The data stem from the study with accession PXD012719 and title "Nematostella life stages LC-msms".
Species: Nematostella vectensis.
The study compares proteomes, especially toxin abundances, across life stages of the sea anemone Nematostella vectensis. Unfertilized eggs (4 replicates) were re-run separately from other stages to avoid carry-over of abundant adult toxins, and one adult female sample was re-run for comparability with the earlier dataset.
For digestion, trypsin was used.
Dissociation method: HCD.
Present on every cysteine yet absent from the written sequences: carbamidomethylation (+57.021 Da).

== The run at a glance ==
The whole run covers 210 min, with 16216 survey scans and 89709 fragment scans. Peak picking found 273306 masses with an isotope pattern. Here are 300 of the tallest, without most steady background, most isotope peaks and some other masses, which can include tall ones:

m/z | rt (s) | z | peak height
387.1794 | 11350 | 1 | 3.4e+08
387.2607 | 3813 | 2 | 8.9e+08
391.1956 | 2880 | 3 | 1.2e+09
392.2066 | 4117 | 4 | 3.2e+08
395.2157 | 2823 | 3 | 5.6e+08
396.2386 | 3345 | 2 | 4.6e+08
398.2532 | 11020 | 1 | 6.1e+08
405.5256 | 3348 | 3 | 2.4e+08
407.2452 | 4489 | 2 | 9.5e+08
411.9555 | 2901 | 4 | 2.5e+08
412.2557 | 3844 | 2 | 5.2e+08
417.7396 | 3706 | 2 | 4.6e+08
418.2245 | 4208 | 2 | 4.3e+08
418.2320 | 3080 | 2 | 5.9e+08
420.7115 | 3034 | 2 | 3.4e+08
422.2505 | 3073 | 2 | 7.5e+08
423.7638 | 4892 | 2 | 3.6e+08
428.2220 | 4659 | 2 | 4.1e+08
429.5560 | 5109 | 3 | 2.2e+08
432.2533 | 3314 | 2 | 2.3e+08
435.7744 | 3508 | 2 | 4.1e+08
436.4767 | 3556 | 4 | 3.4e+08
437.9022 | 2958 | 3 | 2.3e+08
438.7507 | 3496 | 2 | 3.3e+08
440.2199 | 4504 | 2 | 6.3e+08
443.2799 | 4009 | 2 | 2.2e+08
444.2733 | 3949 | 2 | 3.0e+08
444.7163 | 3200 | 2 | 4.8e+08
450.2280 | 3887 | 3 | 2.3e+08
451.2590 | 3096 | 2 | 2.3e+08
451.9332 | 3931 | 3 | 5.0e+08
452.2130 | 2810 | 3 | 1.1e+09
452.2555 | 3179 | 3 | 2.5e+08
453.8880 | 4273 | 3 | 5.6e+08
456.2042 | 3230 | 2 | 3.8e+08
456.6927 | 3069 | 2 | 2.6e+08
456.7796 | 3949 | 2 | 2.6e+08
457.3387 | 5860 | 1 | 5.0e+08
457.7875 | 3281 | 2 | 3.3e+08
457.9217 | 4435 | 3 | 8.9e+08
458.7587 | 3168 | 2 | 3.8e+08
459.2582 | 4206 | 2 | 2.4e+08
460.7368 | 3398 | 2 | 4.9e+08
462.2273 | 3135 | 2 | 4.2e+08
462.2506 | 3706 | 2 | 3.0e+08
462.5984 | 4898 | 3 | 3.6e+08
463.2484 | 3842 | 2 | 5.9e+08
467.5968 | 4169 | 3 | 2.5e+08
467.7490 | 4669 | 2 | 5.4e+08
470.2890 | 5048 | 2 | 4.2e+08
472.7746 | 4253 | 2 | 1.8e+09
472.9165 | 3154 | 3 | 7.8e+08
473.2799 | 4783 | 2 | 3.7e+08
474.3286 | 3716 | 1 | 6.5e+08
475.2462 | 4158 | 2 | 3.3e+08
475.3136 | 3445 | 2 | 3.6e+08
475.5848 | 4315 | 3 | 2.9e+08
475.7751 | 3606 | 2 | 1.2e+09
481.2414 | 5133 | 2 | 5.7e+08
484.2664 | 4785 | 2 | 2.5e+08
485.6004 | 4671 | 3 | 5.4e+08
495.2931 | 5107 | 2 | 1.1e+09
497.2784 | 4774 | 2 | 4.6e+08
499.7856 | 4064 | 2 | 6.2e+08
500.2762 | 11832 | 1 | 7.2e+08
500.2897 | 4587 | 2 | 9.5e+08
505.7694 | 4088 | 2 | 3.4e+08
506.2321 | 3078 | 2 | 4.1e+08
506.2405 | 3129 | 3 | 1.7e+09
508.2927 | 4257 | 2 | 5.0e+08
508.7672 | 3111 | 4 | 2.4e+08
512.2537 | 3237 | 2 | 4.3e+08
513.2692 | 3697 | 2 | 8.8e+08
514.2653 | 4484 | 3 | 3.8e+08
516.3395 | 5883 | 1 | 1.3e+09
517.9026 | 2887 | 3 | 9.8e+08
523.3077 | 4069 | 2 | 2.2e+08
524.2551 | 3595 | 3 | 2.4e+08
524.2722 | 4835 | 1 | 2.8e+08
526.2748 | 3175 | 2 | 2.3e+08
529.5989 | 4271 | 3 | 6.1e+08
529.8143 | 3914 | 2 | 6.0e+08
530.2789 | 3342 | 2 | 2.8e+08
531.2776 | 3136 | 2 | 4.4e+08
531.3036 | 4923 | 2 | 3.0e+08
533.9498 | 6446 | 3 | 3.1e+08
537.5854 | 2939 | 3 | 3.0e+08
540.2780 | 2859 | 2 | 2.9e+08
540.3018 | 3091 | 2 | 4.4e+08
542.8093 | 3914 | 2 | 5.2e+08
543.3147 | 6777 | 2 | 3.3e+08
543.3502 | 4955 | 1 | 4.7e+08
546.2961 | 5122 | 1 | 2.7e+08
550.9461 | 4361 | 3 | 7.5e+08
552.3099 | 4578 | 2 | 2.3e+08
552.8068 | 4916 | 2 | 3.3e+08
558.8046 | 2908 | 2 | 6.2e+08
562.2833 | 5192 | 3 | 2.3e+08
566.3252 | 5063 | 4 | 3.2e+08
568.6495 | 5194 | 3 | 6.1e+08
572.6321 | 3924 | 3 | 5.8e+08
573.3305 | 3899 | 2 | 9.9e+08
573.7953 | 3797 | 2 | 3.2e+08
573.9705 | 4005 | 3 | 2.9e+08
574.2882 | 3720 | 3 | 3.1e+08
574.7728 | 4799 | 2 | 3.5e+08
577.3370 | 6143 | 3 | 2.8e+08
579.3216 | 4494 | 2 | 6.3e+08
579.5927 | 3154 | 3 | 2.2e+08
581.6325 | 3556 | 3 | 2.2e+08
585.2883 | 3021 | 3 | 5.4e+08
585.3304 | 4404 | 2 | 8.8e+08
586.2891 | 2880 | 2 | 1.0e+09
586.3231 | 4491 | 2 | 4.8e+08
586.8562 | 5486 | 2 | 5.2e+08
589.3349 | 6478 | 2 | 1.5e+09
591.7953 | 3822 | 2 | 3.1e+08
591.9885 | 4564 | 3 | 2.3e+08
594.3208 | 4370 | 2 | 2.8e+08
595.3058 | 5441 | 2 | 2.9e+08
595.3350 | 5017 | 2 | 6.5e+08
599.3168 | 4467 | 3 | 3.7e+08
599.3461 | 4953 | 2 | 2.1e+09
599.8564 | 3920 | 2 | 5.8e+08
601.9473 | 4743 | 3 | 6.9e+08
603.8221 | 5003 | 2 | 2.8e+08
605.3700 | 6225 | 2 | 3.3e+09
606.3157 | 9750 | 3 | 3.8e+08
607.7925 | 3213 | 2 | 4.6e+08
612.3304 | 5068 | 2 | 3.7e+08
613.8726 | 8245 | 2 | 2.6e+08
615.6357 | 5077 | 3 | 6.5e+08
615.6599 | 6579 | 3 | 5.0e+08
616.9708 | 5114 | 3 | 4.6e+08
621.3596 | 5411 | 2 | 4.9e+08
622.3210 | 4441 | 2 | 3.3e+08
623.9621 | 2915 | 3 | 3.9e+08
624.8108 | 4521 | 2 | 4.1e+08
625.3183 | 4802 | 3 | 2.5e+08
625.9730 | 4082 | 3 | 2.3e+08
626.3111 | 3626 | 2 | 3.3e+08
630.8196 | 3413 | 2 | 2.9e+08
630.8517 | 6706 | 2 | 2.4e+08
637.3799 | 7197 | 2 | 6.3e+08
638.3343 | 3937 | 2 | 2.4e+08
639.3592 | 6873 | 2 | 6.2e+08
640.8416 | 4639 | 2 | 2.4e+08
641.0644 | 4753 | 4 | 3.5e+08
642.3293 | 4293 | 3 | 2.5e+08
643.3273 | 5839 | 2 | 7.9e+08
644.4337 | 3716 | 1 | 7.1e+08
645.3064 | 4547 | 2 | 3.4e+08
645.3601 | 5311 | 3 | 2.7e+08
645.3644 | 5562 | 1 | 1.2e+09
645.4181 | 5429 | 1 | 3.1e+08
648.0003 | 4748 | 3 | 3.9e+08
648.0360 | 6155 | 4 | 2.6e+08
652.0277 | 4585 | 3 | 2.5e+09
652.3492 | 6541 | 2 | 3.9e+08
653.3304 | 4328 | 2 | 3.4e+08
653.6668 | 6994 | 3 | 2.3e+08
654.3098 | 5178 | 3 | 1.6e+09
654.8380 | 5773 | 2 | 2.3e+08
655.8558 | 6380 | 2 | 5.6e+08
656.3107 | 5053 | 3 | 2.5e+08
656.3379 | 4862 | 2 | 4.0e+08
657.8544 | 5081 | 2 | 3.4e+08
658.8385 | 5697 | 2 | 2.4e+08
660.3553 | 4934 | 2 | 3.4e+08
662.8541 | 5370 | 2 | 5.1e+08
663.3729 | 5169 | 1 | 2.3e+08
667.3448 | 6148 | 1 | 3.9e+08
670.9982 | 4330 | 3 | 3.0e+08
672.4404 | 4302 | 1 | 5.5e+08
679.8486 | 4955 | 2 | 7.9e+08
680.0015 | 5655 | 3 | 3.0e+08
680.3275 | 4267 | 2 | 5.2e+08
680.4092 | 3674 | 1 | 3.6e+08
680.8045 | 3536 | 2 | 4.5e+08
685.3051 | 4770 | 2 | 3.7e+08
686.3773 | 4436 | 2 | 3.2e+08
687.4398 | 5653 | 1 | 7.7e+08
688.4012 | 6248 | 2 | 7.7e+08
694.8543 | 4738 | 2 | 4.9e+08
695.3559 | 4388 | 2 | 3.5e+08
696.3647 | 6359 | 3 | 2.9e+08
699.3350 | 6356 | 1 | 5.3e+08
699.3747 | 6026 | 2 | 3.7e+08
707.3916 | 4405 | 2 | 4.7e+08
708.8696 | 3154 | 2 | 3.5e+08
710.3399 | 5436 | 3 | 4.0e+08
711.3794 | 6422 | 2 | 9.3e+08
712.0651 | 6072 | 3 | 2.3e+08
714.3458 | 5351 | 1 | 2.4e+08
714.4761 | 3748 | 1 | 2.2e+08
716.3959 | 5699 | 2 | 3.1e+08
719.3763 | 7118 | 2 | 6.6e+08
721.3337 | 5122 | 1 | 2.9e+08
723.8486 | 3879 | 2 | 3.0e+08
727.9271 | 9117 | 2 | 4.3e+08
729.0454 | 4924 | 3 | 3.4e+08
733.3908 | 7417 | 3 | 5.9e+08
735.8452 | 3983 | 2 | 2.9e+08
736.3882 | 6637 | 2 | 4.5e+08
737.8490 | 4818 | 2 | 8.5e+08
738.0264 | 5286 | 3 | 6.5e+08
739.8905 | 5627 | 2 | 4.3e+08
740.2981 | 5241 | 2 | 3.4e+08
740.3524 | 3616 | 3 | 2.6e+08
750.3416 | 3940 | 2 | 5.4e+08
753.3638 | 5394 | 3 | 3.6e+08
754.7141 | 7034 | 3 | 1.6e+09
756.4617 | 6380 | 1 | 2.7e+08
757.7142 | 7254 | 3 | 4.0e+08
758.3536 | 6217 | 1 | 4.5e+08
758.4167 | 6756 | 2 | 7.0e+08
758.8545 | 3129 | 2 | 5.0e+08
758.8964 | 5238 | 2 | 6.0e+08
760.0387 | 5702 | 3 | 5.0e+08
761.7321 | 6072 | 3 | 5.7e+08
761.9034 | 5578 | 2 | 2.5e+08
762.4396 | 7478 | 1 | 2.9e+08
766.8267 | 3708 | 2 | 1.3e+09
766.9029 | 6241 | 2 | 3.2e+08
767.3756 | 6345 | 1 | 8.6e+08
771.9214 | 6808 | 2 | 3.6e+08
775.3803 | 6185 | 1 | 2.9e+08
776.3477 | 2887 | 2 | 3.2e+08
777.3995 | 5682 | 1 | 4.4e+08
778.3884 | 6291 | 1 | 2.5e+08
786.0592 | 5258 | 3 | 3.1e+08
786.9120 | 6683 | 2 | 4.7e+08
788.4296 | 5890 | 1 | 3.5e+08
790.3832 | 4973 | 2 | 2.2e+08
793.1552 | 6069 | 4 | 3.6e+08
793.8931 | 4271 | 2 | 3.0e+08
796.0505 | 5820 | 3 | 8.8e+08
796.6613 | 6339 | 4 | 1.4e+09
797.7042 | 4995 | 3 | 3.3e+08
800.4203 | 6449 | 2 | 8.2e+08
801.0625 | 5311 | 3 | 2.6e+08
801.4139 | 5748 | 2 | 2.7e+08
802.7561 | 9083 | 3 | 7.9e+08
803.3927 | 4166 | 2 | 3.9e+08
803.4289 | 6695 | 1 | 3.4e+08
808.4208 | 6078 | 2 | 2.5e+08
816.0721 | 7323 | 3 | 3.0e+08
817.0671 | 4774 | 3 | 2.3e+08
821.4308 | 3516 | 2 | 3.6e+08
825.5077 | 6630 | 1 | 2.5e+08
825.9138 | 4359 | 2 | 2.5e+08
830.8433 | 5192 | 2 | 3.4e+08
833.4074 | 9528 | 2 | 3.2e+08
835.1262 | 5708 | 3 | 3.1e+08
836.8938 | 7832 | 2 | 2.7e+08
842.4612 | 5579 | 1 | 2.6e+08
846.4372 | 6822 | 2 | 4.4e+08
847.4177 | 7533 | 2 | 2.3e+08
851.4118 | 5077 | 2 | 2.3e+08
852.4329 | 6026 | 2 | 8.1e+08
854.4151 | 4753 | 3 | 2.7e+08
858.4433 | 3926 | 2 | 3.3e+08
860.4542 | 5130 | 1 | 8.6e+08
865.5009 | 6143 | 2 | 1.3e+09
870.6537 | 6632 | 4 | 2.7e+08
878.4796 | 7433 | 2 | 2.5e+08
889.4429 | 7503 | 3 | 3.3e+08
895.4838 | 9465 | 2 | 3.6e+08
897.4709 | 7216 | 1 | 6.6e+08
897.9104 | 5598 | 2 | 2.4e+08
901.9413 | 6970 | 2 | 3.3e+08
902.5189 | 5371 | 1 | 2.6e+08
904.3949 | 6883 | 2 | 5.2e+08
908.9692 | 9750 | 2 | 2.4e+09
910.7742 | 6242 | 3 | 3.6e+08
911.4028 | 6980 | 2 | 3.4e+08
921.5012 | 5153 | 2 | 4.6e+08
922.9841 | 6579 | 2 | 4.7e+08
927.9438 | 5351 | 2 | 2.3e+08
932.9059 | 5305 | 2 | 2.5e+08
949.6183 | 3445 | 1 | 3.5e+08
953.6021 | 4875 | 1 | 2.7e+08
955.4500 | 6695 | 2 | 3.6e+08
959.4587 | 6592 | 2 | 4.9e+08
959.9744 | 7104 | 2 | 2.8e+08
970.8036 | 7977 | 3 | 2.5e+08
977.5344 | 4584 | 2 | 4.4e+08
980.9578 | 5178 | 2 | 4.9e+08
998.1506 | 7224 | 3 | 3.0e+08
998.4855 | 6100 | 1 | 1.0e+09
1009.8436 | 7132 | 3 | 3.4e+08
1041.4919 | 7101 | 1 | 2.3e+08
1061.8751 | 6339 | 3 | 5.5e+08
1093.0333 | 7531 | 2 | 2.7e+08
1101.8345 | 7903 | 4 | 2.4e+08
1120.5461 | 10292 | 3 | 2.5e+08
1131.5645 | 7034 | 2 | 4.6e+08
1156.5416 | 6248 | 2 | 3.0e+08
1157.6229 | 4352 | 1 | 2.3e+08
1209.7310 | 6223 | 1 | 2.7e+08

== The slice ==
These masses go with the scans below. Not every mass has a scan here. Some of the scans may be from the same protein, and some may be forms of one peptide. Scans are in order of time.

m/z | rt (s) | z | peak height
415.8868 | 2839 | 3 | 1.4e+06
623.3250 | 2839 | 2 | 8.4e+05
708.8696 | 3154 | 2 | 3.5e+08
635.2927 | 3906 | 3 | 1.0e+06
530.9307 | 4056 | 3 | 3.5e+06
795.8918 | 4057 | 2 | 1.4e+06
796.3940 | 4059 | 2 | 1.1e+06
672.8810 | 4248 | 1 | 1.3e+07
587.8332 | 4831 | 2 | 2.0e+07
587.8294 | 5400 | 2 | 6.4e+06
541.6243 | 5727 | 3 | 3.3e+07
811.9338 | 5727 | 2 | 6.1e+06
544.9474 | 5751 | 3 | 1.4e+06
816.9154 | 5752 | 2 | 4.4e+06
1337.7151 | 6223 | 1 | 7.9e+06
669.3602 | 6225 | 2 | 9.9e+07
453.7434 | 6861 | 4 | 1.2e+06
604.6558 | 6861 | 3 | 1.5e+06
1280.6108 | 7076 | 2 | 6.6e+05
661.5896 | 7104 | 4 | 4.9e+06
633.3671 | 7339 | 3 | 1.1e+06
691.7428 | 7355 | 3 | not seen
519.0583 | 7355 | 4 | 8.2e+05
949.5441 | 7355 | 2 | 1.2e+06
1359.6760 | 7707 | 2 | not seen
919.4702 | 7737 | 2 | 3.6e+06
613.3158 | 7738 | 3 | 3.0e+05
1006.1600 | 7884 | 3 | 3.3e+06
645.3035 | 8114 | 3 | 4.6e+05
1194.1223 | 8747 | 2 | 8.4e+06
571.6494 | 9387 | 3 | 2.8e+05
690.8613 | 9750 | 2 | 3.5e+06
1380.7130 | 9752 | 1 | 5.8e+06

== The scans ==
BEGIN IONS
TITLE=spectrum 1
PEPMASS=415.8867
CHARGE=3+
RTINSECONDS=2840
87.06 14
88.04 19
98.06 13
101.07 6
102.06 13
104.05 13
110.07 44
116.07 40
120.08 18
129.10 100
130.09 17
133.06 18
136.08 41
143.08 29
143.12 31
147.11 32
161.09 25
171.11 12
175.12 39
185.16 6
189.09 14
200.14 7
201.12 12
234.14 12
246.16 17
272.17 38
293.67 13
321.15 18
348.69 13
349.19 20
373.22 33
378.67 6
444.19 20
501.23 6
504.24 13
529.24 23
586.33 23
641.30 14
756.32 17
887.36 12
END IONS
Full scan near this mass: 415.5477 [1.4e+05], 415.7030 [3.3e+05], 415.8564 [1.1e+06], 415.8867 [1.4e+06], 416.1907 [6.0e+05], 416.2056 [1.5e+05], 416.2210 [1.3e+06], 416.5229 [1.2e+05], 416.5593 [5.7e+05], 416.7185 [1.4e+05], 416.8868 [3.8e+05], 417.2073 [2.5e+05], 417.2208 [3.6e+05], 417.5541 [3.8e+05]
Proposed peptide: KLDDSTNVTPR (strong)
Fragment assignments: {"87.06": "N immonium", "88.04": "D immonium", "175.12": "y1", "272.17": "y2", "293.67": "y5++", "373.22": "y3", "586.33": "y5"}

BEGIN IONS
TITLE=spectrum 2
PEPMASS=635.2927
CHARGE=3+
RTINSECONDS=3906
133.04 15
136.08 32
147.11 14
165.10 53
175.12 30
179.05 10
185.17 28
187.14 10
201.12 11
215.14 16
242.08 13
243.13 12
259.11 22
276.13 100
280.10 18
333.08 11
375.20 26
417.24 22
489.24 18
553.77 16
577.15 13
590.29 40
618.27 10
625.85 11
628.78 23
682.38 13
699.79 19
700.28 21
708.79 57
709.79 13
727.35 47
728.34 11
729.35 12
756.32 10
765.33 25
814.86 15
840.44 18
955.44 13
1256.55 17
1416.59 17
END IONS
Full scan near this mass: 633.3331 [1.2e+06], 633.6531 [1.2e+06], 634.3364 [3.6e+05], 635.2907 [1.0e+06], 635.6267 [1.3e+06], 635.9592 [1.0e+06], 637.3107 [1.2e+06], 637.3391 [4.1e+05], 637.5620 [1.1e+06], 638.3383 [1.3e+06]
Proposed peptide: FQVICGDEDIHTANER (very strong)
Fragment assignments: {"133.04": "C(cam) immonium", "175.12": "y1", "259.11": "b2-NH3", "276.13": "b2", "375.20": "b3", "489.24": "y4", "590.29": "y5", "628.78": "y11++", "699.79": "b12-NH3++", "700.28": "y12-NH3++", "708.79": "y12++", "727.35": "y6", "756.32": "y13-H2O++", "765.33": "y13++", "814.86": "y14++", "840.44": "y7", "955.44": "y8", "1256.55": "y11", "1416.59": "y12"}

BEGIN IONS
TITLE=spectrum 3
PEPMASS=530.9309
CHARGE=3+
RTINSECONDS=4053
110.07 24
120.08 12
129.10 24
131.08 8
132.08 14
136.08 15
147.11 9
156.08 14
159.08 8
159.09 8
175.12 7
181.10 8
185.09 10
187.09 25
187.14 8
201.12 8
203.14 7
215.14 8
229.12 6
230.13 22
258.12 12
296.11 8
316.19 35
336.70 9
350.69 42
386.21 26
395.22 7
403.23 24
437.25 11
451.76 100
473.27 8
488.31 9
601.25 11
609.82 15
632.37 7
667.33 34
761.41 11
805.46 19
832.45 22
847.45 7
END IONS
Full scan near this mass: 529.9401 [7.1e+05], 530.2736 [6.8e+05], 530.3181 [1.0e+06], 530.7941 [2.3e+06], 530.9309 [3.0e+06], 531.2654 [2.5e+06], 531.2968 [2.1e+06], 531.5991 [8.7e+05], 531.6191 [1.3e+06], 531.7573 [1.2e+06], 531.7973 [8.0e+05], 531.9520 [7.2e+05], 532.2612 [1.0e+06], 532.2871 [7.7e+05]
Proposed peptide: AWDGTDLAEKEVTR (very strong)
Fragment assignments: {"159.09": "W immonium", "175.12": "y1", "230.13": "a2", "258.12": "b2", "473.27": "y8++", "609.82": "y11++", "632.37": "y5", "667.33": "y12++", "761.41": "y6", "832.45": "y7"}

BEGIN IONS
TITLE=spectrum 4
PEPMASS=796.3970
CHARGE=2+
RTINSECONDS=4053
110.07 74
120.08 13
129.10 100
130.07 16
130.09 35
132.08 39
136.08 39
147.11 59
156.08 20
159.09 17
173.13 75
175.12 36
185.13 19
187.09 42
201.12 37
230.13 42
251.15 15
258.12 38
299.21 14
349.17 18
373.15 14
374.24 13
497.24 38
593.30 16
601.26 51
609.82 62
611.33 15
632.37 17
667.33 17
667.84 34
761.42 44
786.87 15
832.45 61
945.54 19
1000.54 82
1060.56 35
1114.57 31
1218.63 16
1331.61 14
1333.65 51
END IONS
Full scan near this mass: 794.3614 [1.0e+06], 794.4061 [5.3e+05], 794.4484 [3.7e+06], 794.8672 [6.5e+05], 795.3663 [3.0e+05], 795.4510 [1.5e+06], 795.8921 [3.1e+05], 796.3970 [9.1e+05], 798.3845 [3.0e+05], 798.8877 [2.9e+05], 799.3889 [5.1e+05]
Proposed peptide: AWDGTDLAEKEVTR selected as M+1 (very strong)
Fragment assignments: {"159.09": "W immonium", "175.12": "y1", "230.13": "a2", "258.12": "b2", "373.15": "b3", "609.82": "y11++", "632.37": "y5", "667.33": "y12++", "667.84": "y12++ M+1", "761.42": "y6", "832.45": "y7", "945.54": "y8", "1060.56": "y9", "1218.63": "y11", "1333.65": "y12"}

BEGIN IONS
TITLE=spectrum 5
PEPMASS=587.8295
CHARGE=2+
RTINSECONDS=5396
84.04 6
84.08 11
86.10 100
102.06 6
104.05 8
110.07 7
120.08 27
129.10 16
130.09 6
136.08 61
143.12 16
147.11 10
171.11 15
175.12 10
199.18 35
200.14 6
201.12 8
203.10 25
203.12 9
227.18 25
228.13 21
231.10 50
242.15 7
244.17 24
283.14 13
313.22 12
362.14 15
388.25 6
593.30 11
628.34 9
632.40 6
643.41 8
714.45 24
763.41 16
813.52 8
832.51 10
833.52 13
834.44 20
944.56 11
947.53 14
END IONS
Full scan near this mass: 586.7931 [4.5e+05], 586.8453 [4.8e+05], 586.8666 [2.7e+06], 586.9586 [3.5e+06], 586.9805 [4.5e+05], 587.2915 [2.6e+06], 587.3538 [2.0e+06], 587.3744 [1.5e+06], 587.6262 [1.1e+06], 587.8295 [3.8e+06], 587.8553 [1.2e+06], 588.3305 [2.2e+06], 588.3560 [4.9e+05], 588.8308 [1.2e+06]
Proposed peptide: TEMVAAAIGALK (very strong)
Fragment assignments: {"84.04": "E-H2O immonium", "84.08": "K-NH3 immonium", "86.10": "L/I immonium", "102.06": "E immonium", "104.05": "M immonium", "129.10": "y1-H2O", "130.09": "y1-NH3", "147.11": "y1", "203.10": "a2", "231.10": "b2", "242.15": "internal-VAA", "313.22": "y3-H2O", "362.14": "b3", "388.25": "y4", "643.41": "y7", "714.45": "y8", "813.52": "y9", "944.56": "y10"}

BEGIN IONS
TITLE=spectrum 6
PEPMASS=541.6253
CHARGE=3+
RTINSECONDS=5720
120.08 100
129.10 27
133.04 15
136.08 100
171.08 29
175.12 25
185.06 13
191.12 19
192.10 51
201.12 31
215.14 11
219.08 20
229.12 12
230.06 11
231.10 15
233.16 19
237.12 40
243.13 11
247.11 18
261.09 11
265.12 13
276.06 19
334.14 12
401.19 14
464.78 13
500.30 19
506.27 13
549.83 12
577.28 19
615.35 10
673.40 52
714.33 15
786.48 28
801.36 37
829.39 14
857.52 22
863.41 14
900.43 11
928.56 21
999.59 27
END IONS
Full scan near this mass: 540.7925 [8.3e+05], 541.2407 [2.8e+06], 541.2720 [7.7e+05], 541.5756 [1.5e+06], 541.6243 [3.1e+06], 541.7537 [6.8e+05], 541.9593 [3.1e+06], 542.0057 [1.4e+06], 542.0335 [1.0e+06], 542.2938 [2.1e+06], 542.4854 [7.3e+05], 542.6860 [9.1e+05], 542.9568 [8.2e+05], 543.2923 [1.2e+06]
Proposed peptide: YTEMVAAAIGALKER (very strong)
Fragment assignments: {"136.08": "Y immonium", "175.12": "y1", "231.10": "internal-TE", "237.12": "a2", "247.11": "b2-H2O", "261.09": "internal-EM", "265.12": "b2", "464.78": "y9++", "500.30": "y10++", "549.83": "y11++", "615.35": "y12++", "673.40": "y6", "786.48": "y7", "857.52": "y8", "928.56": "y9", "999.59": "y10"}

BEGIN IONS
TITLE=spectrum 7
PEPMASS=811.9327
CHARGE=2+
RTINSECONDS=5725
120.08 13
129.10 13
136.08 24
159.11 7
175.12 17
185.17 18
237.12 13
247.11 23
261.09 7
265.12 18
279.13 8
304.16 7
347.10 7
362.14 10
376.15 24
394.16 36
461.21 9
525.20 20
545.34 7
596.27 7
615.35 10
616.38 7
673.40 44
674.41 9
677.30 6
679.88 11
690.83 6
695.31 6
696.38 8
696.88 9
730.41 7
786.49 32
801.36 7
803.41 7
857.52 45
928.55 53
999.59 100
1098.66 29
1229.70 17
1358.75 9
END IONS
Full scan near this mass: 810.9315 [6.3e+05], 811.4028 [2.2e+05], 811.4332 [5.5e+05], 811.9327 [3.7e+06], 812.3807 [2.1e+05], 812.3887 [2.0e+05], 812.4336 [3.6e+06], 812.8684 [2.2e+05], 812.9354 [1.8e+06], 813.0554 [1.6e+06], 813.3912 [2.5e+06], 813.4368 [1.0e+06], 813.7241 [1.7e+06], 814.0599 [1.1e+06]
Same neutral mass as scan 6, in a different charge state and at about the same time. Shared peaks include that scan's b2, y1, y6, y7, y8, y9, y10 and y12++.
Proposed peptide: YTEMVAAAIGALKER (very strong)
Fragment assignments: {"136.08": "Y immonium", "175.12": "y1", "237.12": "a2", "247.11": "b2-H2O", "261.09": "internal-EM", "265.12": "b2", "304.16": "y2", "362.14": "internal-TEM", "376.15": "b3-H2O", "394.16": "b3", "461.21": "internal-TEMV", "525.20": "b4", "545.34": "y4", "615.35": "y12++", "616.38": "y5", "673.40": "y6", "677.30": "b6-H2O", "679.88": "y13++", "695.31": "b6", "786.49": "y7", "803.41": "p-NH3++", "857.52": "y8", "928.55": "y9", "999.59": "y10", "1098.66": "y11", "1229.70": "y12", "1358.75": "y13"}

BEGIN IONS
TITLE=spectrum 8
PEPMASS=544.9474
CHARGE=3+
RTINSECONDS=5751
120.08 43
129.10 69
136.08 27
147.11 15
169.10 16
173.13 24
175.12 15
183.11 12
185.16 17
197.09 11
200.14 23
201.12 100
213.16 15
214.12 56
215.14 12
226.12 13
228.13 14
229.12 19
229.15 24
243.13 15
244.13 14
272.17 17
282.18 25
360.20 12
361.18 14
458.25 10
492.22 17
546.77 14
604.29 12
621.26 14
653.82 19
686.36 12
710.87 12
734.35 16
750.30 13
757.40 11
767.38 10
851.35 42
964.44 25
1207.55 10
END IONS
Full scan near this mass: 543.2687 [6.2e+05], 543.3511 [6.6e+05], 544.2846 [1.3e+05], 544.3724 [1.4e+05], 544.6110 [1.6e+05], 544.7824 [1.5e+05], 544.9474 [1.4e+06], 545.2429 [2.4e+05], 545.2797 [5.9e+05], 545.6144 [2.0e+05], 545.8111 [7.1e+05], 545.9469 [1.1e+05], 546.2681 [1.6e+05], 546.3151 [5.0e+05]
Proposed peptide: VNIVDKITEEMGER (very strong)
Fragment assignments: {"175.12": "y1", "197.09": "b2-NH3", "214.12": "b2", "361.18": "y3", "492.22": "y4", "546.77": "y9++", "604.29": "y10++", "621.26": "y5", "653.82": "y11++", "750.30": "y6", "767.38": "y13++", "851.35": "y7", "964.44": "y8", "1207.55": "y10"}

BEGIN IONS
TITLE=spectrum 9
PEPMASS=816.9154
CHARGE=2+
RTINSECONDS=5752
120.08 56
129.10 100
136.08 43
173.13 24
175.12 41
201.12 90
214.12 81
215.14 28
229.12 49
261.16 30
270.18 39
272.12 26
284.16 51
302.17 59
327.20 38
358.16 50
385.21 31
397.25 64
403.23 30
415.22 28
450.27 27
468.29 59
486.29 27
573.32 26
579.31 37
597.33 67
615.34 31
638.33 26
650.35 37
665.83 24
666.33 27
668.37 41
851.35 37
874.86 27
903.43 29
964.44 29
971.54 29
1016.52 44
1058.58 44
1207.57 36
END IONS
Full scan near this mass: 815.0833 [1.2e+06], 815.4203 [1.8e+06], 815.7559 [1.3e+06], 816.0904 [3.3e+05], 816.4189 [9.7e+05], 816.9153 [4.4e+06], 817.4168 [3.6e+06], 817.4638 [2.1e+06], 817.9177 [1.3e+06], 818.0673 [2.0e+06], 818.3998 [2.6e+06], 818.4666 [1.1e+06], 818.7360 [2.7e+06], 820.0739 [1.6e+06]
Same neutral mass as scan 8, in a different charge state and at about the same time. The peaks in common include that scan's b2, y1, y7, y8 and y10.
Proposed peptide: VNIVDKITEEMGER (strong)
Fragment assignments: {"175.12": "y1", "214.12": "b2", "327.20": "b3", "851.35": "y7", "964.44": "y8", "1207.57": "y10"}

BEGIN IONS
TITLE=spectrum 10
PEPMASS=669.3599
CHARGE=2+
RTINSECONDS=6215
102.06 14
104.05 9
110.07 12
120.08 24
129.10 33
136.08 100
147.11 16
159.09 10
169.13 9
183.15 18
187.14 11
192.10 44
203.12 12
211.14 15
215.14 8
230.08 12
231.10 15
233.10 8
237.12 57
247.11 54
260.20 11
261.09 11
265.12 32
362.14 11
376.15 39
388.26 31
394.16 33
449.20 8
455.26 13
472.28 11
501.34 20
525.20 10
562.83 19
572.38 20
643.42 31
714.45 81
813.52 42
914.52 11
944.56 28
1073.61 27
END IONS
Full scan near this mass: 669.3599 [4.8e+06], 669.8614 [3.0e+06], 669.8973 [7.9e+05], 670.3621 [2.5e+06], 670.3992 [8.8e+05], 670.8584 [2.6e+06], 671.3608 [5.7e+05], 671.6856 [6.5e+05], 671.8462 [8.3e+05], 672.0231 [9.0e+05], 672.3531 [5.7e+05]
Compared with scan 5, the neutral mass is about 163.06 Da heavier. Shared peaks include that scan's y1, y4, y7, y8, y9 and y10. Shifted by that mass: scan 5's b2 to 394.16 (b3 here), b3 to 525.20 (b4 here).
Proposed peptide: YTEMVAAAIGALK (very strong)
Fragment assignments: {"102.06": "E immonium", "104.05": "M immonium", "129.10": "y1-H2O", "136.08": "Y immonium", "147.11": "y1", "231.10": "internal-TE", "233.10": "internal-EM-CO", "237.12": "a2", "247.11": "b2-H2O", "260.20": "y2", "261.09": "internal-EM", "265.12": "b2", "362.14": "internal-TEM", "376.15": "b3-H2O", "388.26": "y4", "394.16": "b3", "501.34": "y5", "525.20": "b4", "572.38": "y6", "643.42": "y7", "714.45": "y8", "813.52": "y9", "944.56": "y10", "1073.61": "y11"}

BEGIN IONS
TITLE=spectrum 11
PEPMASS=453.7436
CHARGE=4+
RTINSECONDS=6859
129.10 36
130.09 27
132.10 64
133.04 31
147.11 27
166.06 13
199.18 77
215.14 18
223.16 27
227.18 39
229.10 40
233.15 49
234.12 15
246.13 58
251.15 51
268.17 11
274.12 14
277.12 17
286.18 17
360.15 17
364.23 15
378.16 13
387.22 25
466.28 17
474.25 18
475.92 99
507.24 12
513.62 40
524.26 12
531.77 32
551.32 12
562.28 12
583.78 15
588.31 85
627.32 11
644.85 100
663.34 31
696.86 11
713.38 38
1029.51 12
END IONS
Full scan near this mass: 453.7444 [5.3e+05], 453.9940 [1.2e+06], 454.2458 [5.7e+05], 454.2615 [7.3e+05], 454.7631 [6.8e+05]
Proposed peptide: CLLHLLDRLEECLK (very strong)
Fragment assignments: {"129.10": "y1-H2O", "130.09": "y1-NH3", "133.04": "a1", "147.11": "y1", "199.18": "internal-LL-CO", "223.16": "internal-LH-CO", "227.18": "internal-LL", "246.13": "a2", "251.15": "internal-LH", "364.23": "internal-LLH", "474.25": "y7++", "475.92": "y11+++", "513.62": "y12+++", "524.26": "b4", "531.77": "y8++", "551.32": "y13+++", "588.31": "y9++", "644.85": "y10++", "696.86": "b11++", "713.38": "y11++"}

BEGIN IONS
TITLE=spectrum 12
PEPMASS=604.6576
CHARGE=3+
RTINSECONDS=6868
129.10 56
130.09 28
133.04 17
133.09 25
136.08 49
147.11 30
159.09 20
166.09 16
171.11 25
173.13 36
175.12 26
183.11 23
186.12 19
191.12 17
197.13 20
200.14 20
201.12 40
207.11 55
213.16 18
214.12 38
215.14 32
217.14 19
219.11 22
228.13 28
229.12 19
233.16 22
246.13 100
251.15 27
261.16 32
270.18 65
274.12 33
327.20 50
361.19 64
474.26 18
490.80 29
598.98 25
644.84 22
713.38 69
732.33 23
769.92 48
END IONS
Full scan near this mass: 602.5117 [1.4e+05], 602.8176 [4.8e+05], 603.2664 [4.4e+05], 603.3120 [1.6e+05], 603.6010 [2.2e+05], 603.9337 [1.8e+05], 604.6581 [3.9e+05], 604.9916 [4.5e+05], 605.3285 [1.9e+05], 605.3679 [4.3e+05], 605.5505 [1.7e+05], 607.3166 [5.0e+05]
Same neutral mass as scan 11, at another charge and at about the same time. Shared peaks include that scan's y1, y10++ and y11++.
Proposed peptide: CLLHLLDRLEECLK (strong)
Fragment assignments: {"129.10": "y1-H2O", "130.09": "y1-NH3", "133.04": "a1", "147.11": "y1", "246.13": "a2", "274.12": "b2", "598.98": "p-NH3+++", "644.84": "y10++", "713.38": "y11++", "769.92": "y12++"}

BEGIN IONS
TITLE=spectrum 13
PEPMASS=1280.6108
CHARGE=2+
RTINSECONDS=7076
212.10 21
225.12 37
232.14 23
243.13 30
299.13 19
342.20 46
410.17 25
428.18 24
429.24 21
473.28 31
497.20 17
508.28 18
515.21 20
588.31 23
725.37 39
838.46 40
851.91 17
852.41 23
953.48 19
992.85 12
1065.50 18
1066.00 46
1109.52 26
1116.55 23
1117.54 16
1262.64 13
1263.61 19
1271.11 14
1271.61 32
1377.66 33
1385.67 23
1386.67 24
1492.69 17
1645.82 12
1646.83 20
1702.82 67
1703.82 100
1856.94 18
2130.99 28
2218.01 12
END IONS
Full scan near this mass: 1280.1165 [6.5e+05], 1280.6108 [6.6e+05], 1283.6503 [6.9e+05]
Proposed peptide: WDTGEN[+0.9840]PIFINATTTFQNPTYK selected as M+1 (very weak) or WDTGENPIFINATTTFQNPTYK selected as M+2 (very weak) or WDTGENPIFIN[+0.9840]ATTTFQNPTYK selected as M+1 (very weak)
Either deamidation, or the instrument picked a heavier isotope.
Fragment assignments (first sequence): {"508.28": "y4", "1271.11": "p-H2O++", "1271.61": "y11", "1385.67": "y12", "1386.67": "y12 M+1", "1645.82": "y14", "1646.83": "y14 M+1", "2130.99": "b19-H2O"}

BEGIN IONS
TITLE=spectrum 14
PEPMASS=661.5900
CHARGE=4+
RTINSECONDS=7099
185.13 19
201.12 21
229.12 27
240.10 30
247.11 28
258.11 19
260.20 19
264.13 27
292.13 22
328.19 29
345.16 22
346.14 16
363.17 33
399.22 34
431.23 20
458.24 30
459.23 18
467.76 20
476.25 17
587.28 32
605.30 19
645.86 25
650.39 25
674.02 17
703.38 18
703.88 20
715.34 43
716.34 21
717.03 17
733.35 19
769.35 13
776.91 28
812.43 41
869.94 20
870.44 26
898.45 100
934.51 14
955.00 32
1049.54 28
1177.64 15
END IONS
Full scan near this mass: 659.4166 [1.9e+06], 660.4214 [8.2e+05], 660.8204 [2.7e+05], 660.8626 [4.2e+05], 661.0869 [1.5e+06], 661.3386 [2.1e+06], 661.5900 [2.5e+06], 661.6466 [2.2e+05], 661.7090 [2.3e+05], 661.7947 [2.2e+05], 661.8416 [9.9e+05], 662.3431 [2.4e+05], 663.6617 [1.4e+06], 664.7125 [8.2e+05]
Proposed peptide: QYAIEQLGDAFDLKDFHYQVLK selected as M+2 (very strong)
Fragment assignments: {"185.13": "internal-AI", "201.12": "internal-DL-CO", "229.12": "internal-DL", "240.10": "internal-EQ-H2O", "258.11": "internal-EQ", "260.20": "y2", "264.13": "a2", "292.13": "b2", "345.16": "b3-H2O", "346.14": "b3-NH3", "363.17": "b3", "458.24": "b4-H2O", "459.23": "b4-NH3", "467.76": "y7++", "476.25": "b4", "587.28": "b5-H2O", "605.30": "b5", "645.86": "y10++", "650.39": "y5", "703.38": "y11++", "715.34": "b6-H2O", "733.35": "b6", "776.91": "y12++", "812.43": "y13++", "869.94": "y14++", "870.44": "y14++ M+1", "898.45": "y15++", "934.51": "y7", "955.00": "y16++", "1049.54": "y8", "1177.64": "y9"}

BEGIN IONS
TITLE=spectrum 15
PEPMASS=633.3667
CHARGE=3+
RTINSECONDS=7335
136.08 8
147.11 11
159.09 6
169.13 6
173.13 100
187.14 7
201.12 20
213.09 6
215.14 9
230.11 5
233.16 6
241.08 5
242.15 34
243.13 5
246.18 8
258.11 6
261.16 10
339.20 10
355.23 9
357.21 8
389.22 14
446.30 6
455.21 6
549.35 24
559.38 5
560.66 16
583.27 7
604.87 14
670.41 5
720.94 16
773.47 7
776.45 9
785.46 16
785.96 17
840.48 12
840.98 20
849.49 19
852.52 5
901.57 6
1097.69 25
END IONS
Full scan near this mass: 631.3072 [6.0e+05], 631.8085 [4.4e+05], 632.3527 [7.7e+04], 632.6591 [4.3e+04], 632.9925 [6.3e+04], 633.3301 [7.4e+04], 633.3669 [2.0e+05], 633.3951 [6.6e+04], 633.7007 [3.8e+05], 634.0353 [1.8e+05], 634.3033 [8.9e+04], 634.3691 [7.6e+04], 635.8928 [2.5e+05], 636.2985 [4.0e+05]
Proposed peptide: SLQETLEPVKDVLSLVK (very strong)
Fragment assignments: {"147.11": "y1", "173.13": "a2", "201.12": "b2", "215.14": "y4-NH3++", "230.11": "internal-QE-CO", "242.15": "internal-LQ", "243.13": "internal-LE", "246.18": "y2", "258.11": "internal-QE", "446.30": "y4", "549.35": "y10++", "559.38": "y5", "604.87": "y11-H2O++", "670.41": "y12++", "720.94": "y13++", "773.47": "y7", "776.45": "y14-H2O++", "785.46": "y14++", "785.96": "y14++ M+1", "840.48": "y15-H2O++", "840.98": "y15-NH3++", "849.49": "y15++", "901.57": "y8", "1097.69": "y10"}

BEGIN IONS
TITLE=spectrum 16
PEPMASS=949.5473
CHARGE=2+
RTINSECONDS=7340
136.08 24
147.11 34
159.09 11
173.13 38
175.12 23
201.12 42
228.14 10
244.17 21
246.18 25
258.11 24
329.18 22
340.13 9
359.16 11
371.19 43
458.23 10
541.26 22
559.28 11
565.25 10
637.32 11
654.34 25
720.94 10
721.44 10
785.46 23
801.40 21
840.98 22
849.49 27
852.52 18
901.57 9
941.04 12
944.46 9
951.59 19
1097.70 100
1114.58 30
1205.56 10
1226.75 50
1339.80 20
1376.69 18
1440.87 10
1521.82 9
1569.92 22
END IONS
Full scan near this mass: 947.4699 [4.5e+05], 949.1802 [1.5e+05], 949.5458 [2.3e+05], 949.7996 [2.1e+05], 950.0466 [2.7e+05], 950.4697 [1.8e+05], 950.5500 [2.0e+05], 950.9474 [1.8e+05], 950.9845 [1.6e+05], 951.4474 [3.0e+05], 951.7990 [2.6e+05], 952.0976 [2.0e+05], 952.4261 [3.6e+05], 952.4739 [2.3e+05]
The same neutral mass as scan 15, in a different charge state and at about the same time. The peaks in common include scan 15's b2, y1, y2, y8, y10, y13++, y14++ and y15++.
Proposed peptide: SLQETLEPVKDVLSLVK (very strong)
Fragment assignments: {"147.11": "y1", "173.13": "a2", "201.12": "b2", "246.18": "y2", "258.11": "internal-QE", "329.18": "b3", "359.16": "internal-QET", "371.19": "internal-LQE", "458.23": "b4", "541.26": "b5-H2O", "559.28": "b5", "654.34": "b6-H2O", "720.94": "y13++", "721.44": "y13++ M+1", "785.46": "y14++", "801.40": "b7", "840.98": "y15-NH3++", "849.49": "y15++", "901.57": "y8", "941.04": "p-NH3++", "1097.70": "y10", "1226.75": "y11", "1339.80": "y12", "1440.87": "y13", "1521.82": "b14-H2O", "1569.92": "y14"}

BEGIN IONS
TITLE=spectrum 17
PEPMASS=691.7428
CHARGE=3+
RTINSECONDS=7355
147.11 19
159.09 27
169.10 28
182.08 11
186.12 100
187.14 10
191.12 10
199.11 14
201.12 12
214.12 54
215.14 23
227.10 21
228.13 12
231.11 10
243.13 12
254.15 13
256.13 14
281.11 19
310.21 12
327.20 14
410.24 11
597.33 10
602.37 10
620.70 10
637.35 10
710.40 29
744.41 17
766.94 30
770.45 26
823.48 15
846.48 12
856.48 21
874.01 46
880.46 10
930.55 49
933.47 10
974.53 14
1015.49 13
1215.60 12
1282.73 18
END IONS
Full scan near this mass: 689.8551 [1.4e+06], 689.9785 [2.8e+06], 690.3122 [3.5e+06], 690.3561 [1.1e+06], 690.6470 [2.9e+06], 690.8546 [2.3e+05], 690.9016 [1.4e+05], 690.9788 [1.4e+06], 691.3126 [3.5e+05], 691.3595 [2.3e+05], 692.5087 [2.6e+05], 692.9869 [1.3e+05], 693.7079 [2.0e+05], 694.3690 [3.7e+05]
Proposed peptide: NVITILHGELERLPDIIK (strong)
Fragment assignments: {"147.11": "y1", "186.12": "a2", "187.14": "y3++", "214.12": "b2", "215.14": "internal-IT", "243.13": "internal-EL", "327.20": "b3", "410.24": "b4-H2O", "620.70": "y16+++", "710.40": "y12++", "766.94": "y13++", "823.48": "y14++", "874.01": "y15++", "930.55": "y16++", "1282.73": "y11"}

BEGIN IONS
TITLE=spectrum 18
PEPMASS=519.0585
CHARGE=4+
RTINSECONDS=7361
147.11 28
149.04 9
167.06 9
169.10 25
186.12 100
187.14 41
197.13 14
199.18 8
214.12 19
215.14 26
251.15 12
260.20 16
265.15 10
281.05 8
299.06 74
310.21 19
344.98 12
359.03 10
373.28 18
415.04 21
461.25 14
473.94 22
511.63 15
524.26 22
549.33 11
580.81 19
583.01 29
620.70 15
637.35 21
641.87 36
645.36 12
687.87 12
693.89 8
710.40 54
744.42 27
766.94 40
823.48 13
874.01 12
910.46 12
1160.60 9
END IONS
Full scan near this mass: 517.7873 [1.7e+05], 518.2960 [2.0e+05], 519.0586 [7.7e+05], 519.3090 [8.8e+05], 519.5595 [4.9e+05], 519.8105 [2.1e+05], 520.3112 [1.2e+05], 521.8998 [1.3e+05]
Same neutral mass as scan 17, in a different charge state and at about the same time. Recurring here: scan 17's b2, y1, y3++, y12++, y13++, y14++, y15++ and y16+++.
Proposed peptide: NVITILHGELERLPDIIK (very strong)
Fragment assignments: {"147.11": "y1", "186.12": "a2", "187.14": "y3++", "197.13": "internal-IT-H2O", "214.12": "b2", "215.14": "internal-IT", "251.15": "internal-LH", "260.20": "y2", "373.28": "y3", "473.94": "y12+++", "511.63": "y13+++", "549.33": "y14+++", "583.01": "y15+++", "620.70": "y16+++", "641.87": "y11++", "710.40": "y12++", "766.94": "y13++", "823.48": "y14++", "874.01": "y15++"}

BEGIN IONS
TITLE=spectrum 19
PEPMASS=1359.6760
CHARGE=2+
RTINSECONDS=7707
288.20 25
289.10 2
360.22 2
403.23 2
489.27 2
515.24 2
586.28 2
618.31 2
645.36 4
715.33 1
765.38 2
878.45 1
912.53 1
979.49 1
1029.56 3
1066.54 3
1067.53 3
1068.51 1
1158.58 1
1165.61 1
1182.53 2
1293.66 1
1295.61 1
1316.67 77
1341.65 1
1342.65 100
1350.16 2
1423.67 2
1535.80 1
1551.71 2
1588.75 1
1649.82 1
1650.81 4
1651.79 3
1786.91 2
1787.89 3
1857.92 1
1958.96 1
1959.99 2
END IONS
Proposed peptide: GCALNELTAHDLQQVSTLFEENVK selected as M+2 (strong)
Fragment assignments: {"289.10": "b3", "360.22": "y3", "489.27": "y4", "618.31": "y5", "765.38": "y6", "878.45": "y7", "979.49": "y8", "1066.54": "y9", "1165.61": "y10", "1182.53": "b11", "1293.66": "y11", "1295.61": "b12", "1350.16": "p-NH3++", "1423.67": "b13", "1551.71": "b14", "1649.82": "y14", "1650.81": "b15", "1786.91": "y15", "1857.92": "y16", "1958.96": "y17"}

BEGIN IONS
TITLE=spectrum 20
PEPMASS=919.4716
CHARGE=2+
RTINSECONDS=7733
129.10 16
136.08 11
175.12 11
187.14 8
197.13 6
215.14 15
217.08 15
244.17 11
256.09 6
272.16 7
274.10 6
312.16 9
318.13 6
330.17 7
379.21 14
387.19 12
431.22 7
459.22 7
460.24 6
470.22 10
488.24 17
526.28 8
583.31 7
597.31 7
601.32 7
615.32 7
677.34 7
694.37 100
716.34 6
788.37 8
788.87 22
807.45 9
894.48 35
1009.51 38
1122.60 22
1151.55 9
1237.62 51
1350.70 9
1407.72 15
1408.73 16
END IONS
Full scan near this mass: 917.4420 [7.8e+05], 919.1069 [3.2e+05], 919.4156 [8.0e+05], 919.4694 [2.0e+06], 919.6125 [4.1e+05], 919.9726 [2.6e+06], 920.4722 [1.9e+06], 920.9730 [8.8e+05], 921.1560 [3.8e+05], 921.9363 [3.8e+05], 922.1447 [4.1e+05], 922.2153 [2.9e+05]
Proposed peptide: LTDTGIDLDSIPAFGFR (very strong)
Fragment assignments: {"175.12": "y1", "187.14": "a2", "197.13": "b2-H2O", "215.14": "b2", "217.08": "internal-TD", "256.09": "internal-DTG-H2O", "272.16": "internal-TGI", "274.10": "internal-DTG", "312.16": "b3-H2O", "318.13": "internal-TDT", "330.17": "b3", "379.21": "y3", "387.19": "internal-DTGI", "431.22": "b4", "460.24": "a5", "470.22": "b5-H2O", "488.24": "b5", "526.28": "y4", "583.31": "b6-H2O", "601.32": "b6", "677.34": "y6-NH3", "694.37": "y6", "716.34": "b7", "807.45": "y7", "894.48": "y8", "1009.51": "y9", "1122.60": "y10", "1237.62": "y11", "1350.70": "y12", "1407.72": "y13", "1408.73": "y13 M+1"}

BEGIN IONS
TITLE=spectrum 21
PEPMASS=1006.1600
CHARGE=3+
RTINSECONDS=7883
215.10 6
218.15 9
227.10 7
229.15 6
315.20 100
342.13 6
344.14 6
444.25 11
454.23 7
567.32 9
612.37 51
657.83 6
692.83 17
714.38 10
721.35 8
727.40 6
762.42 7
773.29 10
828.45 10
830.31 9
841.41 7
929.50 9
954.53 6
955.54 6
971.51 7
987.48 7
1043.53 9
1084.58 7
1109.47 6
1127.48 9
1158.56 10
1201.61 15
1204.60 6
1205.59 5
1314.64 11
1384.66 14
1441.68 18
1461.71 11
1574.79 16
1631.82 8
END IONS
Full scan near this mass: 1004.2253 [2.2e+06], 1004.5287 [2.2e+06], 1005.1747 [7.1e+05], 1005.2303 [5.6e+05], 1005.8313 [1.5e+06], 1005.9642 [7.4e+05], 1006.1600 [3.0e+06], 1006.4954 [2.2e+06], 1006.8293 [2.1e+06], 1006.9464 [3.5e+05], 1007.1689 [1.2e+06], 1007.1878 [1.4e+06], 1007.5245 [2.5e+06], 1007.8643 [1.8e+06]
Proposed peptide: LDVGTLDKELDDFLGPEDNTTDPSIPAK selected as M+1 (very strong)
Fragment assignments: {"215.10": "internal-DV", "218.15": "y2", "227.10": "internal-PE", "315.20": "y3", "342.13": "internal-PED", "344.14": "internal-LDD", "612.37": "y6", "657.83": "b12++", "692.83": "y13++", "721.35": "y14++", "727.40": "y7", "828.45": "y8", "929.50": "y9", "971.51": "b9", "1043.53": "y10", "1158.56": "y11", "1314.64": "b12", "1384.66": "y13", "1441.68": "y14", "1461.71": "b13", "1574.79": "b14", "1631.82": "b15"}

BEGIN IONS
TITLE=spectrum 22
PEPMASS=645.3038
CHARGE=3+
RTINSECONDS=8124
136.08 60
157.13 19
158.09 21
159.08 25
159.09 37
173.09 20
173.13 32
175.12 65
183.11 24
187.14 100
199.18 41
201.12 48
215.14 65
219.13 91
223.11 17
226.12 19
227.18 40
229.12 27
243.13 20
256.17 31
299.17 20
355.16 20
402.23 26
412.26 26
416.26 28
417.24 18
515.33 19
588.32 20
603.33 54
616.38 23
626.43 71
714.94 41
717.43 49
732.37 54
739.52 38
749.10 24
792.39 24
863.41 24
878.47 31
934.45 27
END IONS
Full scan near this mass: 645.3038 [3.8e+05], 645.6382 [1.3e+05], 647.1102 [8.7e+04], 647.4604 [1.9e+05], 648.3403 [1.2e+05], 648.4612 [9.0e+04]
Proposed peptide: YPTPWPEQAMEWLER selected as M+1 (strong)
Fragment assignments: {"136.08": "Y immonium", "158.09": "y1-NH3", "159.09": "W immonium", "175.12": "y1", "355.16": "internal-PEQ", "417.24": "y3", "603.33": "y4", "732.37": "y5", "863.41": "y6", "934.45": "y7"}

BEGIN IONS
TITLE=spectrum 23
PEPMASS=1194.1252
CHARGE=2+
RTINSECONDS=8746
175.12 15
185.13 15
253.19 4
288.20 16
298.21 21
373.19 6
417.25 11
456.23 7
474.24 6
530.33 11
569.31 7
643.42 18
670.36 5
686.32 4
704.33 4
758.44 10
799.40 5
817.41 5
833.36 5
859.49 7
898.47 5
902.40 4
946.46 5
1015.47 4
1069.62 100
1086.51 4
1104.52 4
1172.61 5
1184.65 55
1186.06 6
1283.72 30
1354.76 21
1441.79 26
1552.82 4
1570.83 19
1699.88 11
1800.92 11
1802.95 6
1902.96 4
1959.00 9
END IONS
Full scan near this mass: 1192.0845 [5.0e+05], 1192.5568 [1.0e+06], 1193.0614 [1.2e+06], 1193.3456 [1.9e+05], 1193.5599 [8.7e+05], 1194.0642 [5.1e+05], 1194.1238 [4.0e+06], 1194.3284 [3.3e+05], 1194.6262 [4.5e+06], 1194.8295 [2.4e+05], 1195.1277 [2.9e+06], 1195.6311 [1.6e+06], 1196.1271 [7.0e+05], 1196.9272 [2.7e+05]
Proposed peptide: unidentified

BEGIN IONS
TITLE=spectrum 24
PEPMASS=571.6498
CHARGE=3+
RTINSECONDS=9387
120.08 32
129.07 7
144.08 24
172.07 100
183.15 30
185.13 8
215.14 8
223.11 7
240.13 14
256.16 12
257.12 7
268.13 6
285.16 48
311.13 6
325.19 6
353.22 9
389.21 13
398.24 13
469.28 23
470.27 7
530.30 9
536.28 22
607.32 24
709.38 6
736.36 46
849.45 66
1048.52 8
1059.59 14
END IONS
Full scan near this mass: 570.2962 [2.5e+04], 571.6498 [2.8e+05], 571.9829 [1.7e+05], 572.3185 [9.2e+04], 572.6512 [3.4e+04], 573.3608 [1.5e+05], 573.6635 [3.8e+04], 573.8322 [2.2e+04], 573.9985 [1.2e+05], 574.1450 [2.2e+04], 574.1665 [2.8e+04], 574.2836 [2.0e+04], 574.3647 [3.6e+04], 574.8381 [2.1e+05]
Proposed peptide: [+43.0058]-QLLAANPILEAFGNAK (strong)
Fragment assignments: {"120.08": "F immonium", "144.08": "a1", "172.07": "b1", "185.13": "internal-LA", "256.16": "internal-LAA", "257.12": "internal-AAN", "268.13": "b2-NH3", "285.16": "b2", "325.19": "internal-NPI", "389.21": "y4", "398.24": "b3", "469.28": "b4", "530.30": "y10++", "536.28": "y5", "607.32": "y6", "736.36": "y7", "849.45": "y8"}

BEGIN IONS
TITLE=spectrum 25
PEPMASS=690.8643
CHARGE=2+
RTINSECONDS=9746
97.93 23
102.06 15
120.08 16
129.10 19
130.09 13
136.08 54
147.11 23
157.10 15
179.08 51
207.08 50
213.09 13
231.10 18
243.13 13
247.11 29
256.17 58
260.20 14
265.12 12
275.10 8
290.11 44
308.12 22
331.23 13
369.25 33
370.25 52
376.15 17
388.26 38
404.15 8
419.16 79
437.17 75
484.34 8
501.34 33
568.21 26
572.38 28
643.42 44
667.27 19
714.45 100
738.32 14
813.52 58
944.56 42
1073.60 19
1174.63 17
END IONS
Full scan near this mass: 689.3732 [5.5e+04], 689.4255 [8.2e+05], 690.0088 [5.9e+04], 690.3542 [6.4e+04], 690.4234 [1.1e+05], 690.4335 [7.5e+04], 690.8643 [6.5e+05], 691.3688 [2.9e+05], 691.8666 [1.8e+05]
Relative to scan 10, this peptide measures about 43.01 Da heavier. The peaks in common include scan 10's y4, y5, y6, y7, y8, y9, y10 and y11. Moved by the same mass: scan 10's b2 to 308.12, b3 to 437.17, b4 to 568.21.
Proposed peptide: [+43.0058]-YTEMVAAAIGALK (strong)
Fragment assignments: {"102.06": "E immonium", "129.10": "y1-H2O", "130.09": "y1-NH3", "136.08": "Y immonium", "147.11": "y1", "179.08": "a1", "207.08": "b1", "213.09": "internal-TE-H2O", "231.10": "internal-TE", "256.17": "internal-AAI", "260.20": "y2", "290.11": "b2-H2O", "308.12": "b2", "331.23": "y3", "388.26": "y4", "419.16": "b3-H2O", "437.17": "b3", "501.34": "y5", "568.21": "b4", "572.38": "y6", "643.42": "y7", "667.27": "b5", "714.45": "y8", "738.32": "b6", "813.52": "y9", "944.56": "y10", "1073.60": "y11", "1174.63": "y12"}

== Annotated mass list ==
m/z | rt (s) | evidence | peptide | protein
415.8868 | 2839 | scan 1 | KLDDSTNVTPR | Integrin beta (A7SM23)
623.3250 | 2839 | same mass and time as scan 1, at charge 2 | KLDDSTNVTPR | Integrin beta (A7SM23)
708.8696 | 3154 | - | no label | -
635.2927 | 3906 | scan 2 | FQVICGDEDIHTANER | Argininosuccinate lyase (A7SM51)
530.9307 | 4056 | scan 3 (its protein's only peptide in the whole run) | AWDGTDLAEKEVTR | DUF885 domain-containing protein (A7S9S9) (rests on one peptide)
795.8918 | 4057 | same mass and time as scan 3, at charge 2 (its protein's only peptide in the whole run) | AWDGTDLAEKEVTR | DUF885 domain-containing protein (A7S9S9) (rests on one peptide)
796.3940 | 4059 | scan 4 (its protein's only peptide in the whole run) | AWDGTDLAEKEVTR selected as M+1 | DUF885 domain-containing protein (A7S9S9) (rests on one peptide)
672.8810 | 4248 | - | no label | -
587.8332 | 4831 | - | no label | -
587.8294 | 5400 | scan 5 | TEMVAAAIGALK | H15 domain-containing protein (A7SHX6)
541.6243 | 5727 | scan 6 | YTEMVAAAIGALKER | H15 domain-containing protein (A7SHX6)
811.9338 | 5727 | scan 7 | YTEMVAAAIGALKER | H15 domain-containing protein (A7SHX6)
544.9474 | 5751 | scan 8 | VNIVDKITEEMGER | Integrin beta (A7SM23)
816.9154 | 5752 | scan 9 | VNIVDKITEEMGER | Integrin beta (A7SM23)
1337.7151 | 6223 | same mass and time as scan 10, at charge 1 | YTEMVAAAIGALK | H15 domain-containing protein (A7SHX6)
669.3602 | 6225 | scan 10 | YTEMVAAAIGALK | H15 domain-containing protein (A7SHX6)
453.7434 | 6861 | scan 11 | CLLHLLDRLEECLK | Mab-21-like HhH/H2TH-like domain-containing protein (A7RP02)
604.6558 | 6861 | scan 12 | CLLHLLDRLEECLK | Mab-21-like HhH/H2TH-like domain-containing protein (A7RP02)
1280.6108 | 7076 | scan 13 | WDTGEN[+0.9840]PIFINATTTFQNPTYK selected as M+1 (only a guess) | Integrin beta (A7SM23), if the peptide is right
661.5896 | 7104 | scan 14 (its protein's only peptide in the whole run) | QYAIEQLGDAFDLKDFHYQVLK selected as M+2 | DUF885 domain-containing protein (A7S9S9) (rests on one peptide)
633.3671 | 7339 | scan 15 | SLQETLEPVKDVLSLVK | Mab-21-like HhH/H2TH-like domain-containing protein (A7RP02)
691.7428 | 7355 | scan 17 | NVITILHGELERLPDIIK | Dynamin N-terminal domain-containing protein (A7SQU9)
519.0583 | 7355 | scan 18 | NVITILHGELERLPDIIK | Dynamin N-terminal domain-containing protein (A7SQU9)
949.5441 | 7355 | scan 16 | SLQETLEPVKDVLSLVK | Mab-21-like HhH/H2TH-like domain-containing protein (A7RP02)
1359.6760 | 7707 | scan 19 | GCALNELTAHDLQQVSTLFEENVK selected as M+2 | Argininosuccinate lyase (A7SM51)
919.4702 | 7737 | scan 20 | LTDTGIDLDSIPAFGFR | Integrin beta (A7SM23)
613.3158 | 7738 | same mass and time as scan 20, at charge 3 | LTDTGIDLDSIPAFGFR | Integrin beta (A7SM23)
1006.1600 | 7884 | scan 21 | LDVGTLDKELDDFLGPEDNTTDPSIPAK selected as M+1 | Dynamin N-terminal domain-containing protein (A7SQU9)
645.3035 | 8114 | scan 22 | YPTPWPEQAMEWLER selected as M+1 | Mab-21-like HhH/H2TH-like domain-containing protein (A7RP02)
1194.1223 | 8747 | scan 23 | no label | -
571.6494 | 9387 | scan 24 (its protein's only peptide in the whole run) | [+43.0058]-QLLAANPILEAFGNAK | Myosin motor domain-containing protein (A8DVY7) (rests on one peptide)
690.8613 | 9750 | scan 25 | [+43.0058]-YTEMVAAAIGALK | H15 domain-containing protein (A7SHX6)
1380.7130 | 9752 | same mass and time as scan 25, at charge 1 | [+43.0058]-YTEMVAAAIGALK | H15 domain-containing protein (A7SHX6)

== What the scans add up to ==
- Scans 1, 8, 9 and 20: 3 peptides of Integrin beta (NEMVEDRAFT_v1g123281, A7SM23). These scans cover residues 60-70, 161-177 and 632-645 of its 753 residues. Scan 13 may belong here too.
- Scans 2 and 19: 2 peptides of Argininosuccinate lyase (NEMVEDRAFT_v1g172052, A7SM51). These scans cover residues 59-74 and 385-408 of its 447 residues.
- Scans 3, 4 and 14: 2 peptides of DUF885 domain-containing protein (NEMVEDRAFT_v1g208975, A7S9S9). These scans cover residues 561-574 and 597-618 of its 682 residues.
- Scans 5, 6, 7, 10 and 25: 3 peptides of H15 domain-containing protein (NEMVEDRAFT_v1g8103, A7SHX6). These scans cover residues 11-25 of its 72 residues.
- Scans 11, 12, 15, 16 and 22: 3 peptides of Mab-21-like HhH/H2TH-like domain-containing protein (NEMVEDRAFT_v1g199927, A7RP02). These scans cover residues 195-209, 350-363 and 569-585 of its 643 residues.
- Scans 17, 18 and 21: 2 peptides of Dynamin N-terminal domain-containing protein (NEMVEDRAFT_v1g246830, A7SQU9). These scans cover residues 248-265 and 391-418 of its 507 residues.